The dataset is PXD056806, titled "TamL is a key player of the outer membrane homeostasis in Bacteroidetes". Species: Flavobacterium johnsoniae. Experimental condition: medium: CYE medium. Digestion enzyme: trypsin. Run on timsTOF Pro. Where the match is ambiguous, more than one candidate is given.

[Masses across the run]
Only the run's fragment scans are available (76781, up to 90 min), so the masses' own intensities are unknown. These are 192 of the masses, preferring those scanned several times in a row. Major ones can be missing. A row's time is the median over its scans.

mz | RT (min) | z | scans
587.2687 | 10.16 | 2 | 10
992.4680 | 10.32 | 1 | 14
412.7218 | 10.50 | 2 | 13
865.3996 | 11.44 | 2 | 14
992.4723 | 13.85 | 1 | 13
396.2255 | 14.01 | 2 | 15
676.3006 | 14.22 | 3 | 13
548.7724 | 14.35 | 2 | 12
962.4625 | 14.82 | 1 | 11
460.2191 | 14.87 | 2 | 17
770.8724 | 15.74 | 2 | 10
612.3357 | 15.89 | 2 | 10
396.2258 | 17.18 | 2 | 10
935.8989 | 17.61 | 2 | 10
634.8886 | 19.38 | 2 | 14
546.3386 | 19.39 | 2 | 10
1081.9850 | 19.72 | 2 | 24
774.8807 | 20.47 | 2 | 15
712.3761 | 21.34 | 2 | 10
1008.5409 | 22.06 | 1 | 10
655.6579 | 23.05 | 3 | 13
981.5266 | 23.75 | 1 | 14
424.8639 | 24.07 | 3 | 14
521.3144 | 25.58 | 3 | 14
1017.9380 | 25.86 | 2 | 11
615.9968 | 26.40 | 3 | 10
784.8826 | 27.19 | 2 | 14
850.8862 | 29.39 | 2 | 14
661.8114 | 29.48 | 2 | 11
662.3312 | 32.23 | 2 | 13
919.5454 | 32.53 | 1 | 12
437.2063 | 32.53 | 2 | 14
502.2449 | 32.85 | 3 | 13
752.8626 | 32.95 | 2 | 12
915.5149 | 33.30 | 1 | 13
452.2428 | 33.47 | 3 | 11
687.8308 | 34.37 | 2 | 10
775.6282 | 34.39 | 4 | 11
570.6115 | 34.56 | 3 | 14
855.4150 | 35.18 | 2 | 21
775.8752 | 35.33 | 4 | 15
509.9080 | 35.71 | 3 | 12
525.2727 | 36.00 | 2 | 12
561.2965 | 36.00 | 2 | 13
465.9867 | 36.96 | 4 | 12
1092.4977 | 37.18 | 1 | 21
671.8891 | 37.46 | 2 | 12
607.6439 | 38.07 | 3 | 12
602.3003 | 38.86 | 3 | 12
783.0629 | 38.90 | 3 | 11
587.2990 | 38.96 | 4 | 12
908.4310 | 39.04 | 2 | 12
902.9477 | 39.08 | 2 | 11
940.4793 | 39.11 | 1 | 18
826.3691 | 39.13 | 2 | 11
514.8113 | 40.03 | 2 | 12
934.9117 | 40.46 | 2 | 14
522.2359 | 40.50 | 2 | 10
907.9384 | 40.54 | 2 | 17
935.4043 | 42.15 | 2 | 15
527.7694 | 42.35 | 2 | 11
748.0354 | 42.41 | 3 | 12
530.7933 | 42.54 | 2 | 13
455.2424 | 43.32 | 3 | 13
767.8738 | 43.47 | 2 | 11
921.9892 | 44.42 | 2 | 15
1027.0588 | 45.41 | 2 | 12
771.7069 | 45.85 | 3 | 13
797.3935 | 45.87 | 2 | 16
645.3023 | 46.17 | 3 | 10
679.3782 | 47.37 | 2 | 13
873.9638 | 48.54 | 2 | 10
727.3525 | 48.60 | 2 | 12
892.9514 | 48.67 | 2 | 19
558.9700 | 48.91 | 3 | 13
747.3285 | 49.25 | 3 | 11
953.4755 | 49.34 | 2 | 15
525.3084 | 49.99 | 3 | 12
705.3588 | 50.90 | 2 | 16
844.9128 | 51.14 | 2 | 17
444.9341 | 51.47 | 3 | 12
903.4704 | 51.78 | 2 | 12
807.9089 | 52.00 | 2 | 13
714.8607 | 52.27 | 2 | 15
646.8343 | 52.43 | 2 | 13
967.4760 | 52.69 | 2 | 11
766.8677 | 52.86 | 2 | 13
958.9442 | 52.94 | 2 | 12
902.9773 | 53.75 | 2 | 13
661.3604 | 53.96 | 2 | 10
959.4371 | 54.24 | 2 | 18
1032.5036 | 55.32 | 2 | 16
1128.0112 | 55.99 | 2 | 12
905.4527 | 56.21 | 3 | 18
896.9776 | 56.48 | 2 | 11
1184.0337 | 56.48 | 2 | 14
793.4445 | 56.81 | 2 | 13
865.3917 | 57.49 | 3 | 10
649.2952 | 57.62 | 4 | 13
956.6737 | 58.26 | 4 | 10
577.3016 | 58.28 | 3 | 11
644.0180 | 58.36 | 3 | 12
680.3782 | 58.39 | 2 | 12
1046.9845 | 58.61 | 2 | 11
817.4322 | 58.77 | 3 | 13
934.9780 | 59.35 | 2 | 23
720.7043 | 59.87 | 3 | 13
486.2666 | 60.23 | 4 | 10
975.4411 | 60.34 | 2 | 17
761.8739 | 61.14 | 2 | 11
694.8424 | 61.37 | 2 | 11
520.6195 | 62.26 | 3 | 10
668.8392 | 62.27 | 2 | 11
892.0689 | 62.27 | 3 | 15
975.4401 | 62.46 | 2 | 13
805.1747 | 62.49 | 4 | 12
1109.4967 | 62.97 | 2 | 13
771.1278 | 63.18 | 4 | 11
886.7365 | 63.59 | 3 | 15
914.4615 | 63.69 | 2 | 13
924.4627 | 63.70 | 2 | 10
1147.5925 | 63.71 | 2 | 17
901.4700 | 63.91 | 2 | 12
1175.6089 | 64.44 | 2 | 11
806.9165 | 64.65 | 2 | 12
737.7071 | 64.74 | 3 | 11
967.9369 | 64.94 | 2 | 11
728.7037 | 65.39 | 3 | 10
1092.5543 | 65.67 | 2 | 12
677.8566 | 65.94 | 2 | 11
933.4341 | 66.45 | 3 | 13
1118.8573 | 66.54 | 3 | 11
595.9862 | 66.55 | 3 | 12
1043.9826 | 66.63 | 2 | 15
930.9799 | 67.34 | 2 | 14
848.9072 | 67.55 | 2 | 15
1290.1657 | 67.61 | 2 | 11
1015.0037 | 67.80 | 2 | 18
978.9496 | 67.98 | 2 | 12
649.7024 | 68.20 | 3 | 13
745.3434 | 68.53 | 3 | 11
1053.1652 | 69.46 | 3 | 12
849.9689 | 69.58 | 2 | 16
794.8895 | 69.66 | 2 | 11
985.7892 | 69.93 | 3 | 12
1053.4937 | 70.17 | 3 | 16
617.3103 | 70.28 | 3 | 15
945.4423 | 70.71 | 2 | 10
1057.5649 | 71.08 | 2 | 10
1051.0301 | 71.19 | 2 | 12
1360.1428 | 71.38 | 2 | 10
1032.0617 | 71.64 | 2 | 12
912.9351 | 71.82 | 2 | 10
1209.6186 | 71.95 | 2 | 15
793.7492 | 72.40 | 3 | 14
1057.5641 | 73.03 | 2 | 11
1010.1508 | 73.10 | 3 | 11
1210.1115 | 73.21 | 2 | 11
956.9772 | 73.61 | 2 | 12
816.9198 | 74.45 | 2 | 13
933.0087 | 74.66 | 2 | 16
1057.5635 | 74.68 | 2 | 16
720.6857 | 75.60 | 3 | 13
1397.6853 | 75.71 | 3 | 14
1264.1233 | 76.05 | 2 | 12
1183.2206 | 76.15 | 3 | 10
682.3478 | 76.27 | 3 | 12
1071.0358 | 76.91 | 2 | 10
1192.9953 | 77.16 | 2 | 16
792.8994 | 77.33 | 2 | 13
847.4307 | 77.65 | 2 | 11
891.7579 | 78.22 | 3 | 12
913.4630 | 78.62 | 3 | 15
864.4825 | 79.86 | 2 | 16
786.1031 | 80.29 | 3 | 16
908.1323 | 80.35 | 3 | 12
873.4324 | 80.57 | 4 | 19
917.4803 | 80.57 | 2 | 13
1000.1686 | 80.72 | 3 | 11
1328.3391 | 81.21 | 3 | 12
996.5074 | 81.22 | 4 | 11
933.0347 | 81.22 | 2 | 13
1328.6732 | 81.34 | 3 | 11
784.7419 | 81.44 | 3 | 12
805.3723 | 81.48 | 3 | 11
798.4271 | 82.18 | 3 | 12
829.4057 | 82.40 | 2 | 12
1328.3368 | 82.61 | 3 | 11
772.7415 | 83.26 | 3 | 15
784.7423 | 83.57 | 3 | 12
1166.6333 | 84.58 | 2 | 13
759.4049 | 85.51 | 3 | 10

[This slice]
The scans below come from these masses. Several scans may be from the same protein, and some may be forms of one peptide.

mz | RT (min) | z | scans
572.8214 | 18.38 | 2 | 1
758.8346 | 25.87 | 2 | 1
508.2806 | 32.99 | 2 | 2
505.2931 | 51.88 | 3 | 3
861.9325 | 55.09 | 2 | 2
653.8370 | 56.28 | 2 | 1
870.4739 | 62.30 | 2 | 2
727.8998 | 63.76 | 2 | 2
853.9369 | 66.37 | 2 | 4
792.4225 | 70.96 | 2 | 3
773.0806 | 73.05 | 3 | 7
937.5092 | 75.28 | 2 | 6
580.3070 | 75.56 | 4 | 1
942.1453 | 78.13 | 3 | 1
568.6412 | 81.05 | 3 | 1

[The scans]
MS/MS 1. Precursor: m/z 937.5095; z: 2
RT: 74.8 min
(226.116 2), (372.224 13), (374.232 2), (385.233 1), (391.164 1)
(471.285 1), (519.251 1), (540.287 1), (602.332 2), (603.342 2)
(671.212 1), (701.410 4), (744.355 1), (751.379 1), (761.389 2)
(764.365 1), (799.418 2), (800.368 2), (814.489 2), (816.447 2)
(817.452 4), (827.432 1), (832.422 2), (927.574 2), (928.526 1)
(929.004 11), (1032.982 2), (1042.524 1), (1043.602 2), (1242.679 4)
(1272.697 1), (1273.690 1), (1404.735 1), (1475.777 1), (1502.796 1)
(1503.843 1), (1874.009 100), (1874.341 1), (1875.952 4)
Ranking: {"EIKNFEADILVMVPQK": "99%"}
Protein: UspA domain protein (Fjoh_3232, A5FEX1)
Matched peaks: y3 at 372.224 | int(NFE) at 391.164 | y5 at 602.332 | y6 at 701.410 | b6-NH3 at 744.355 | b6 at 761.389 | y7 at 814.489 | y14 2+ at 816.447 | b7 at 832.422 | y8 at 927.574 | precursor-NH3 2+ at 929.004 | b9-H2O at 1042.524 | y11 at 1242.679 | b11 at 1272.697 | b11 isotope at 1273.690 | b13 at 1502.796 | precursor at 1874.009

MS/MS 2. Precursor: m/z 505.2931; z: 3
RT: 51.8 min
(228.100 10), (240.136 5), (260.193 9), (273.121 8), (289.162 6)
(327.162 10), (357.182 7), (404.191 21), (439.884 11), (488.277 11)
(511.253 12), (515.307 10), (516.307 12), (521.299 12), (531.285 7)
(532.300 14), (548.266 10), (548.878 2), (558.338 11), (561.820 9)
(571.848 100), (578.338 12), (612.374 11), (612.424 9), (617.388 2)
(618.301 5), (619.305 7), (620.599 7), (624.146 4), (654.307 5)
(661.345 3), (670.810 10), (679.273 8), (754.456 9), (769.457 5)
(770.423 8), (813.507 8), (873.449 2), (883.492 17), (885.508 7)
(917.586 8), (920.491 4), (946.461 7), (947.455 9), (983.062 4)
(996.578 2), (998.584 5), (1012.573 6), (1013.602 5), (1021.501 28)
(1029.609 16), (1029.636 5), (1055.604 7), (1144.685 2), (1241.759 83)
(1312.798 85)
Ranking: {"SNAVINEIRKEIK": "90%"}
Protein: UspA domain protein (Fjoh_3232, A5FEX1)
Matched peaks: b3 at 273.121 | y8 2+ at 515.307 | y9 2+ at 571.848 | y10-H2O 2+ at 612.374 | y8-NH3 at 1012.573 | y8 at 1029.609 | y10 at 1241.759 | y11 at 1312.798

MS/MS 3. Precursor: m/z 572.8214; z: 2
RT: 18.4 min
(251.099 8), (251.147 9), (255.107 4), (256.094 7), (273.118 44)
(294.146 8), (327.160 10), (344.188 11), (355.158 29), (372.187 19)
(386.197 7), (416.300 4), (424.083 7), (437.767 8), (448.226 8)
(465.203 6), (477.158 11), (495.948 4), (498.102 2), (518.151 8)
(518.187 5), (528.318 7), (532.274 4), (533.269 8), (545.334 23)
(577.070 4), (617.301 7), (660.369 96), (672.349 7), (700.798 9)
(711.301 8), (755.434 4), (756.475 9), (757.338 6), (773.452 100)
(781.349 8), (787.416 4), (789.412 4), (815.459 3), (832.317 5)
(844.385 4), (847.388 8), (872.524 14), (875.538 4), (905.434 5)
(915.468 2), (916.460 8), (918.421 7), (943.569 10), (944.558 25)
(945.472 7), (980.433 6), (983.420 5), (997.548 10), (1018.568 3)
Ranking: {"SNAVIDEIRK": "99%"}
Protein: UspA domain protein (Fjoh_3232, A5FEX1) (or a close relative)
Matched peaks: b3-H2O at 255.107 | b3-NH3 at 256.094 | b3 at 273.118 | b4-NH3 at 355.158 | b4 at 372.187 | y3 at 416.300 | y4-NH3 at 528.318 | y4 at 545.334 | y5 at 660.369 | y6-H2O at 755.434 | y6 at 773.452 | y7 at 872.524 | y8 at 943.569

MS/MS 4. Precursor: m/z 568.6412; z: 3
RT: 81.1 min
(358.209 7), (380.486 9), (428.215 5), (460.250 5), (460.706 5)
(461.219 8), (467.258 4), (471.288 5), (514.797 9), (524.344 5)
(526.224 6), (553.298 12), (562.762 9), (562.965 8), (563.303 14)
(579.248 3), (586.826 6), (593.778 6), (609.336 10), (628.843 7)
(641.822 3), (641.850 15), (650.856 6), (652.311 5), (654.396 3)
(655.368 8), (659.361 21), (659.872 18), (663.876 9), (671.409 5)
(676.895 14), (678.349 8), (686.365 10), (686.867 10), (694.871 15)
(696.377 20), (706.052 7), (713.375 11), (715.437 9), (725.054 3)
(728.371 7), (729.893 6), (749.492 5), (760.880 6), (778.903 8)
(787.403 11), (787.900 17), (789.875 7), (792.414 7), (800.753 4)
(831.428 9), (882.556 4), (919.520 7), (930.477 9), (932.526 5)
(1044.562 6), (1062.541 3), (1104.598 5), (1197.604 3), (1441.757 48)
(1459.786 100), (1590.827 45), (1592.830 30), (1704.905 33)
Ranking: not identified

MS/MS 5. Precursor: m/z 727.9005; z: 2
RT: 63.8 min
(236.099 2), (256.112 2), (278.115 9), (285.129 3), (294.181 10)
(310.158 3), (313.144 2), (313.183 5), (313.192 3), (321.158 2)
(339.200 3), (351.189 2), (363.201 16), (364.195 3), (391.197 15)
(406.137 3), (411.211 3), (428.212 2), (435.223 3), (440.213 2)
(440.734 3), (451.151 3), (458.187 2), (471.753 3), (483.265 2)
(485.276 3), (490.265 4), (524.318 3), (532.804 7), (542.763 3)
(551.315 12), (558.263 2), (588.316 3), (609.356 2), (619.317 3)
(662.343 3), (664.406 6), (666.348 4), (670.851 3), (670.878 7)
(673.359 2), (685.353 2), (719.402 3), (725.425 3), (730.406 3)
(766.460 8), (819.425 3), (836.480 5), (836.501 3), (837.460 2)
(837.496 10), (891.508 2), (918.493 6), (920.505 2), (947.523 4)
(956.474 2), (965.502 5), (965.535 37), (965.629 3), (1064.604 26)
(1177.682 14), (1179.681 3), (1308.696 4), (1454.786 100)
Ranking: {"GGYIVEATLKEFK": "99%"}
Protein: Membrane protein insertase YidC (yidC, A5FHA5)
Matched peaks: b3 at 278.115 | y2 at 294.181 | a4 at 363.201 | b4 at 391.197 | y8 2+ at 483.265 | b5 at 490.265 | y9 2+ at 532.804 | y4 at 551.315 | b6 at 619.317 | y5 at 664.406 | y11 2+ at 670.878 | y7 at 836.480 | y8-H2O at 947.523 | y8 at 965.535 | y9 at 1064.604 | y10 at 1177.682 | b12 at 1308.696 | precursor at 1454.786

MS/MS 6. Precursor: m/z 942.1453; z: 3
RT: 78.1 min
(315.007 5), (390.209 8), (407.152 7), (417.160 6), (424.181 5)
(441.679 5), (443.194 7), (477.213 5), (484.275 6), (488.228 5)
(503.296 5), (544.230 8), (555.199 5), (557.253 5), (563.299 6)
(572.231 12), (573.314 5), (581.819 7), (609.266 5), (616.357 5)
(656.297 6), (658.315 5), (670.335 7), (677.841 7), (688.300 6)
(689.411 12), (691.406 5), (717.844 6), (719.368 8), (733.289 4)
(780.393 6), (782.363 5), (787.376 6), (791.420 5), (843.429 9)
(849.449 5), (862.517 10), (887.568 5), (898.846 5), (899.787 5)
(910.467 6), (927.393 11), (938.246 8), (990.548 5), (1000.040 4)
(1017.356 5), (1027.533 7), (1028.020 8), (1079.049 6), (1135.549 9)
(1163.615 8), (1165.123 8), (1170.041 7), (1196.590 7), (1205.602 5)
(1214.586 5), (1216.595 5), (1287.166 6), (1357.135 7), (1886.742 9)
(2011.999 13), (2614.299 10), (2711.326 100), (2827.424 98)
Ranking: {"IPSVSADTAYSQDVIDTAEAVKESLSK": "90%"}
Protein: Peptidase subfamily M20A peptidase dimerisation domain protein (Fjoh_1360, A5FK78)
Matched peaks: int(DTAE) at 417.160 | b5 at 484.275 | int(PSVSAD) at 557.253 | y5 at 563.299 | y11-NH3 2+ at 573.314 | y11 2+ at 581.819 | b7 at 670.335 | y6 at 691.406 | y17 2+ at 910.467 | y9 at 990.548 | y19 2+ at 1027.533 | y21 2+ at 1135.549 | y23-H2O 2+ at 1205.602 | y23 2+ at 1214.586 | y25 at 2614.299 | y26 at 2711.326

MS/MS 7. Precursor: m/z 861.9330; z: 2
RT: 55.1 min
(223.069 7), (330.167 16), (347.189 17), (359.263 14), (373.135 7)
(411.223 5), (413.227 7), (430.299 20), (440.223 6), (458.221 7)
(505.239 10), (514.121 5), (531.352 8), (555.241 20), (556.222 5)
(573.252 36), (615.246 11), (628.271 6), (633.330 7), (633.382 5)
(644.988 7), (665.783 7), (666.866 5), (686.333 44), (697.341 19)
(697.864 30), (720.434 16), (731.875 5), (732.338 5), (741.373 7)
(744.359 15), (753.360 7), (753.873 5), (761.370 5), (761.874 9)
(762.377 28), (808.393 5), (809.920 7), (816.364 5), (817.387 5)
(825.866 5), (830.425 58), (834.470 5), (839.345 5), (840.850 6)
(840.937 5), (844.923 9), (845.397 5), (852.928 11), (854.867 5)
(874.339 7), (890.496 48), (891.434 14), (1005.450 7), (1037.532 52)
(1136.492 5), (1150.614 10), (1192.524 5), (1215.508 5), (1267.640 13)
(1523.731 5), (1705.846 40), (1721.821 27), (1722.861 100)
Ranking: {"SLEQDLM[+15.9949]GNSTTAVIK": "99%"}
Protein: UspA domain protein (Fjoh_3232, A5FEX1)
Matched peaks: b3 at 330.167 | y3 at 359.263 | int(EQD) at 373.135 | y4 at 430.299 | b4-H2O at 440.223 | b4 at 458.221 | y5 at 531.352 | b5-H2O at 555.241 | b5-NH3 at 556.222 | b5 at 573.252 | y12 2+ at 633.330 | b6 at 686.333 | y13 2+ at 697.341 | y14-NH3 2+ at 753.360 | y14 2+ at 761.874 | precursor-H2O 2+ at 852.928 | y9 at 890.496 | y10 at 1037.532 | y11 at 1150.614 | b11 at 1192.524 | precursor at 1722.861

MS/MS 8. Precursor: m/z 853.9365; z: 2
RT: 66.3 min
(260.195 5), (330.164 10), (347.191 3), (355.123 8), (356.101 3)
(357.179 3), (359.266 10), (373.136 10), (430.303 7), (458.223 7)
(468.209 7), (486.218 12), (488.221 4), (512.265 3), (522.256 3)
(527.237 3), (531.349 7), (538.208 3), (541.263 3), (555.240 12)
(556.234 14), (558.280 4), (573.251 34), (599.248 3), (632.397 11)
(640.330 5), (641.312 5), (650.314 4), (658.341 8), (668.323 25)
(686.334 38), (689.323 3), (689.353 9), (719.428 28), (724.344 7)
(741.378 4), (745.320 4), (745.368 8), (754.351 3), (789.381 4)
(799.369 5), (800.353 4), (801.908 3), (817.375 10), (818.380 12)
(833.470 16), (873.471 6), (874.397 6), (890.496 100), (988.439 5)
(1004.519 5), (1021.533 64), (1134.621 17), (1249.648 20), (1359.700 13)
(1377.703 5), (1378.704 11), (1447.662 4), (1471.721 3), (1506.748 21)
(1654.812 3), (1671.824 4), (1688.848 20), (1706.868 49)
Relative to scan 7, the neutral mass is about 15.99 Da lighter. Recurring here: scan 7's b3, b4, b5, b6, y3, y4, y5 and y9. Shifted by that mass, divided by the ion's charge: scan 7's y10 to 1021.533, y11 to 1134.621, y13 2+ to 689.353.
Ranking: {"SLEQDLMGNSTTAVIK": "99%"}
Protein: UspA domain protein (Fjoh_3232, A5FEX1)
Matched peaks: y2 at 260.195 | b3 at 330.164 | int(EQD-H2O) at 355.123 | int(QDL) at 357.179 | y3 at 359.266 | int(EQD) at 373.136 | y4 at 430.303 | b4 at 458.223 | int(LEQD) at 486.218 | y5 at 531.349 | b5-H2O at 555.240 | b5 at 573.251 | y6 at 632.397 | a6 at 658.341 | b6-H2O at 668.323 | b6 at 686.334 | y13 2+ at 689.353 | y7 at 719.428 | y14-NH3 2+ at 745.368 | a7 at 789.381 | b7-H2O at 799.369 | b7-NH3 at 800.353 | y15-NH3 2+ at 801.908 | b7 at 817.375 | y8 at 833.470 | y9-NH3 at 873.471 | b8 at 874.397 | y9 at 890.496 | b9 at 988.439 | y10-NH3 at 1004.519 | y10 at 1021.533 | y11 at 1134.621 | y12 at 1249.648 | y13-H2O at 1359.700 | y13 at 1377.703 | b14 at 1447.662 | y14 at 1506.748 | precursor at 1706.868

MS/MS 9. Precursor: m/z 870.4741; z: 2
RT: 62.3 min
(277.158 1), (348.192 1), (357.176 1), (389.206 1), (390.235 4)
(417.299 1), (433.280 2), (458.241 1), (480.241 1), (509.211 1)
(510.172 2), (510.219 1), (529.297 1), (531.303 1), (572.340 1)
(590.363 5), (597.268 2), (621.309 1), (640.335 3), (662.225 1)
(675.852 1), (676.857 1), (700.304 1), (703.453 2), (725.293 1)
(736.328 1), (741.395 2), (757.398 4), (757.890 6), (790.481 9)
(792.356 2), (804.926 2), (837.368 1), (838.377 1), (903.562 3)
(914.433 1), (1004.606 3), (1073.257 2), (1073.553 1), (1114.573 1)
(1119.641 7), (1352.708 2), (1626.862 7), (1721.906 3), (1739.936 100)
Ranking: {"ILYAC[+57.0215]DTLSLSSIKR": "99%"}
Protein: UspA domain protein (Fjoh_3232, A5FEX1)
Matched peaks: int(LYA) at 348.192 | b3 at 390.235 | y5-H2O at 572.340 | y5 at 590.363 | b5 at 621.309 | y11 2+ at 640.335 | y12 2+ at 675.852 | y6 at 703.453 | b6 at 736.328 | y13 2+ at 757.398 | y7 at 790.481 | y14-H2O 2+ at 804.926 | b7 at 837.368 | y8 at 903.562 | y9 at 1004.606 | y10 at 1119.641 | y14 at 1626.862 | precursor at 1739.936

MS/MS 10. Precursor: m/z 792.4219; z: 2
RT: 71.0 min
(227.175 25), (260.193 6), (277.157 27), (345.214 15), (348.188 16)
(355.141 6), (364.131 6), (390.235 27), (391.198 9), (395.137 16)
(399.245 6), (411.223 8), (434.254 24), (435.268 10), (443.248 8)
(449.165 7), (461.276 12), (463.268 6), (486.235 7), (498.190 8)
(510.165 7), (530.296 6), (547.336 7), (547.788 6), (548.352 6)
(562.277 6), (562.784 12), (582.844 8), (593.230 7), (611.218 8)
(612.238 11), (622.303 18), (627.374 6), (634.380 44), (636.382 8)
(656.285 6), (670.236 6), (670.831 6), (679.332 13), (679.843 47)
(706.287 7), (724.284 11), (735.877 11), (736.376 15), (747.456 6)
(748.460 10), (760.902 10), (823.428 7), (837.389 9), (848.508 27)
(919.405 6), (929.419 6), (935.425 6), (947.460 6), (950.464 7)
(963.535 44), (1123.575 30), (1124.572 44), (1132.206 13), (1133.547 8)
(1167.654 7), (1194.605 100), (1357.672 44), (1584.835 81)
Against scan 9, the neutral mass is about 156.10 Da lighter. Recurring here: scan 9's b3. Moved by the same mass: scan 9's y5 to 434.254 (y4 here), y6 to 547.336 (y5 here), y7 to 634.380 (y6 here), y8 to 747.456 (y7 here), y9 to 848.508 (y8 here).
Ranking: {"ILYAC[+57.0215]DTLSLSSIK": "99%"}
Protein: UspA domain protein (Fjoh_3232, A5FEX1)
Matched peaks: b2 at 227.175 | y2 at 260.193 | int(LY) at 277.157 | b3 at 390.235 | int(YAC[+57.0215]) at 395.137 | y4 at 434.254 | b4 at 461.276 | int(YAC[+57.0215]D) at 510.165 | y5 at 547.336 | y10 2+ at 562.277 | y6 at 634.380 | y12-NH3 2+ at 670.831 | y12 2+ at 679.332 | y13 2+ at 735.877 | y13 2+ isotope at 736.376 | y7 at 747.456 | b7 at 837.389 | y8 at 848.508 | b8 at 950.464 | y9 at 963.535 | y10 at 1123.575 | y11 at 1194.605 | y12 at 1357.672

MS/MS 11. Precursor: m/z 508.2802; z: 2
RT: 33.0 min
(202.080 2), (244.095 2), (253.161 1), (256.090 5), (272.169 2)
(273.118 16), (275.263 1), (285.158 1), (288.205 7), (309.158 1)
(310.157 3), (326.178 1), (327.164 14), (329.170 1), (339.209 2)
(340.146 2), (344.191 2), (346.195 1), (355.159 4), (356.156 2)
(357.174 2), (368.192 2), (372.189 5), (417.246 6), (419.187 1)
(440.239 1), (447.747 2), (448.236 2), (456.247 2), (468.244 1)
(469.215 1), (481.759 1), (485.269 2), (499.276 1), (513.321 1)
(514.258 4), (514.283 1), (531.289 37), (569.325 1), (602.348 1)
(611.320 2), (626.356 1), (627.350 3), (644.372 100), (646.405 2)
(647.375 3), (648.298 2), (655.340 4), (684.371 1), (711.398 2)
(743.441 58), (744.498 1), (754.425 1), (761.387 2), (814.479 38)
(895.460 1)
Against scan 2, the neutral mass is about 498.31 Da lighter. The peaks in common include scan 2's b3. Moved by the same mass: scan 2's y8 to 531.289 (y4 here), y10 to 743.441 (y6 here), y11 to 814.479 (y7 here).
Ranking: {"SNAVINEIR": "99%"}
Protein: UspA domain protein (Fjoh_3232, A5FEX1)
Matched peaks: b2 at 202.080 | int(NE) at 244.095 | b3-NH3 at 256.090 | b3 at 273.118 | int(NAV) at 285.158 | y2 at 288.205 | a4 at 344.191 | b4-NH3 at 355.159 | b4 at 372.189 | y3 at 417.246 | y8-NH3 2+ at 456.247 | b5-NH3 at 468.244 | b5 at 485.269 | precursor-H2O 2+ at 499.276 | y4-NH3 at 514.258 | y4 at 531.289 | y5-H2O at 626.356 | y5-NH3 at 627.350 | y5 at 644.372 | y6 at 743.441 | y7 at 814.479

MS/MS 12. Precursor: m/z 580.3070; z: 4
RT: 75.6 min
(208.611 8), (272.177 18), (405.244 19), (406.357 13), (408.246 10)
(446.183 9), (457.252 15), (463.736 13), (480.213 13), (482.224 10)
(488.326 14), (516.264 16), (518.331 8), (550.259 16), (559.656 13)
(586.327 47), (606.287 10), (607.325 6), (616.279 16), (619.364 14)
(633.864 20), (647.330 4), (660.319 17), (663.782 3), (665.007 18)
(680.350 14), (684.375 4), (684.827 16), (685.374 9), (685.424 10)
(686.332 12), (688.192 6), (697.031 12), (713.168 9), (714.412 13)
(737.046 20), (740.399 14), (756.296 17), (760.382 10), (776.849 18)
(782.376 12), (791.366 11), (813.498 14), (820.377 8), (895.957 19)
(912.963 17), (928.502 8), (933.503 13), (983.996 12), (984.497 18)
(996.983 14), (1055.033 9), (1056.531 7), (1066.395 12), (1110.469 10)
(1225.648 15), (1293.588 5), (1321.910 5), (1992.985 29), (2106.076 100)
Ranking: {"VLLN[+0.9840]SSIEKEFEDVKYIYK": "60%", "something else": "40%"}
Protein: UspA domain protein (Fjoh_3232, A5FEX1), if the peptide is right
Matched peaks: y4 at 586.327 | y16 3+ at 665.007 | y5 at 714.412 | y18 3+ at 740.399 | y6 at 813.498 | y14 2+ at 895.957 | y7 at 928.502 | y16 2+ at 996.983 | y16 at 1992.985 | y17 at 2106.076

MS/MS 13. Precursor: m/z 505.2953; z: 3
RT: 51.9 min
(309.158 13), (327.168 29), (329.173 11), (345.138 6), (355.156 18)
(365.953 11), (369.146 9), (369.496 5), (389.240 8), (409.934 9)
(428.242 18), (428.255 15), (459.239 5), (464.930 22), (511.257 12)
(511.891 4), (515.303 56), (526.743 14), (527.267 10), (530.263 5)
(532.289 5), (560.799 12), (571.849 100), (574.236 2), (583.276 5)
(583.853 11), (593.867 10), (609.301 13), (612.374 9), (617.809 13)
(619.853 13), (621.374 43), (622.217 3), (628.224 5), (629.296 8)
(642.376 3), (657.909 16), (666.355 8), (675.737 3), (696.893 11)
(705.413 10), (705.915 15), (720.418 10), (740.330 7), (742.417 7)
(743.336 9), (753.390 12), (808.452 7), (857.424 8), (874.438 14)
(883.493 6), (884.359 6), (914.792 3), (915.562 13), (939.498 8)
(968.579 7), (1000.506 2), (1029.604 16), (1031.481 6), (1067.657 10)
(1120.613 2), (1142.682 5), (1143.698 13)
Same precursor as scan 2 and at about the same time. Recurring here: scan 2's y8, y8 2+ and y9 2+.
Ranking: {"SNAVINEIRKEIK": "90%"}
Protein: UspA domain protein (Fjoh_3232, A5FEX1)
Matched peaks: b4-NH3 at 355.156 | y3 at 389.240 | y8 2+ at 515.303 | y9 2+ at 571.849 | y10-H2O 2+ at 612.374 | y10 2+ at 621.374 | y12-NH3 2+ at 705.413 | y12-NH3 2+ isotope at 705.915 | y7 at 915.562 | y8 at 1029.604 | y9 at 1142.682

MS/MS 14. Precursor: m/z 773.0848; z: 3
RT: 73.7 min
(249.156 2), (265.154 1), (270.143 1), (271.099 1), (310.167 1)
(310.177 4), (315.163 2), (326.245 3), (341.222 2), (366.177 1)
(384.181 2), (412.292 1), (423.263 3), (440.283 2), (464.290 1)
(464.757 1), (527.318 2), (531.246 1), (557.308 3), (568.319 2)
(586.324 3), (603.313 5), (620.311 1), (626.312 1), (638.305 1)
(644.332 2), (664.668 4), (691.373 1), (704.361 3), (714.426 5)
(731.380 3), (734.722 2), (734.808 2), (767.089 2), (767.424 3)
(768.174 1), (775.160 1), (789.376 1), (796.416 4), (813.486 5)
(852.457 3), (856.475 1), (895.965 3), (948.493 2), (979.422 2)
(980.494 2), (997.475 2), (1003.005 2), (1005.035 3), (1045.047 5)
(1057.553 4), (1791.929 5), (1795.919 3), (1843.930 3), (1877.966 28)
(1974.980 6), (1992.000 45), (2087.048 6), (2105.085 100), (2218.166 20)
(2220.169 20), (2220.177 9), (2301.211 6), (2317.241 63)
Ranking: {"VLLNSSIEKEFEDVKYIYK": "99%"}
Protein: UspA domain protein (Fjoh_3232, A5FEX1)
Matched peaks: y2 at 310.177 | b3 at 326.245 | int(LLN) at 341.222 | a4 at 412.292 | y3 at 423.263 | b4 at 440.283 | y7 2+ at 464.757 | b5 at 527.318 | b10 2+ at 557.308 | y4 at 586.324 | y16 3+ at 664.668 | y5 at 714.426 | y11 2+ at 731.380 | precursor-H2O 3+ at 767.089 | precursor-H2O 3+ isotope at 767.424 | y6 at 813.486 | y13 2+ at 852.457 | b8 at 856.475 | y14 2+ at 895.965 | y8 at 1057.553 | y15 at 1877.966 | y16-NH3 at 1974.980 | y16 at 1992.000 | y17-H2O at 2087.048 | y17 at 2105.085 | y18 at 2218.166 | precursor at 2317.241

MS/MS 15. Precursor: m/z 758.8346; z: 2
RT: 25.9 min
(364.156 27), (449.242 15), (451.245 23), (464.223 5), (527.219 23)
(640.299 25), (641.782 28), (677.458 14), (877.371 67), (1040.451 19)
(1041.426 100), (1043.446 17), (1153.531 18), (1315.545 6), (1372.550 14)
Ranking: {"YAEIYYEHEDGK": "90%"}
Protein: Membrane protein insertase YidC (yidC, A5FHA5)
Matched peaks: b3 at 364.156 | b5 at 640.299 | y10 2+ at 641.782 | y7 at 877.371 | y8 at 1040.451 | y9 at 1153.531

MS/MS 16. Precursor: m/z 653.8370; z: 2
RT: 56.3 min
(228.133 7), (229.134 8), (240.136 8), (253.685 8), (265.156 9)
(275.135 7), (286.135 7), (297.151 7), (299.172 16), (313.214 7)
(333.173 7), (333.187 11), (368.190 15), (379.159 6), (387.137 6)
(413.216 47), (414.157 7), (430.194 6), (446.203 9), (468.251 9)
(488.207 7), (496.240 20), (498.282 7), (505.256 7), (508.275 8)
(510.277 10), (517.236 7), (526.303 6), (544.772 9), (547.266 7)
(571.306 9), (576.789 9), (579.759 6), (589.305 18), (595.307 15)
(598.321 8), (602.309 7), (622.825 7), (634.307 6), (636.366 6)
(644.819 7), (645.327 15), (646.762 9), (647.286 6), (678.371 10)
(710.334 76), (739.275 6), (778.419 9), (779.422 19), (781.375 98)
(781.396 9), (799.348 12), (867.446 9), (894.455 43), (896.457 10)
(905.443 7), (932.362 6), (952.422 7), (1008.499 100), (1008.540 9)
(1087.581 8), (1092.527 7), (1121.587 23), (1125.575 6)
Ranking: {"NALNIADVYGEK": "99%"}
Protein: Peptidase subfamily M20A peptidase dimerisation domain protein (Fjoh_1360, A5FK78)
Matched peaks: int(LN) at 228.133 | b3 at 299.172 | y3 at 333.173 | b4 at 413.216 | y4 at 496.240 | b5 at 526.303 | y5 at 595.307 | precursor-H2O 2+ at 644.819 | precursor-NH3 2+ at 645.327 | y6 at 710.334 | y7 at 781.375 | y8 at 894.455 | y9 at 1008.499 | y10 at 1121.587

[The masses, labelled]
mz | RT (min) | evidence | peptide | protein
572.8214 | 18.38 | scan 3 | SNAVIDEIRK | UspA domain protein (A5FEX1) (or a close relative)
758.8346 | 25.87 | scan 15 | YAEIYYEHEDGK | yidC
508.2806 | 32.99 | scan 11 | SNAVINEIR | UspA domain protein (A5FEX1)
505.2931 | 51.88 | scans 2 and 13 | SNAVINEIRKEIK | UspA domain protein (A5FEX1)
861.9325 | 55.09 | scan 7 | SLEQDLM[+15.9949]GNSTTAVIK | UspA domain protein (A5FEX1)
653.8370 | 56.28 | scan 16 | NALNIADVYGEK | Peptidase subfamily M20A peptidase dimerisation domain protein (A5FK78)
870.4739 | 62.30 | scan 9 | ILYAC[+57.0215]DTLSLSSIKR | UspA domain protein (A5FEX1)
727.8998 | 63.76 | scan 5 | GGYIVEATLKEFK | yidC
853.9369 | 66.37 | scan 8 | SLEQDLMGNSTTAVIK | UspA domain protein (A5FEX1)
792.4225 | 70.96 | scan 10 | ILYAC[+57.0215]DTLSLSSIK | UspA domain protein (A5FEX1)
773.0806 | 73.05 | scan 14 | VLLNSSIEKEFEDVKYIYK | UspA domain protein (A5FEX1)
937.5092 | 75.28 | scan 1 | EIKNFEADILVMVPQK | UspA domain protein (A5FEX1)
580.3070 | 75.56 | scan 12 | VLLN[+0.9840]SSIEKEFEDVKYIYK (uncertain) | UspA domain protein (A5FEX1), if the peptide is right
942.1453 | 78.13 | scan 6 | IPSVSADTAYSQDVIDTAEAVKESLSK | Peptidase subfamily M20A peptidase dimerisation domain protein (A5FK78)
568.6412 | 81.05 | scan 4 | unassigned | -

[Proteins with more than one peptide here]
- Scans 1, 2, 3, 7, 8, 9, 10, 11, 13 and 14: 8 peptides of UspA domain protein (Fjoh_3232, A5FEX1). These scans cover residues 116-131, 152-166, 200-218 and 222-247 of its 277 residues. 1 of the peptides could also come from a close relative. Scan 12 may belong here too.
- Scans 5 and 15: 2 peptides of Membrane protein insertase YidC (yidC, A5FHA5). These scans cover residues 113-125 and 242-253 of its 636 residues.
- Scans 6 and 16: 2 peptides of Peptidase subfamily M20A peptidase dimerisation domain protein (Fjoh_1360, A5FK78). These scans cover residues 25-51 and 279-290 of its 463 residues.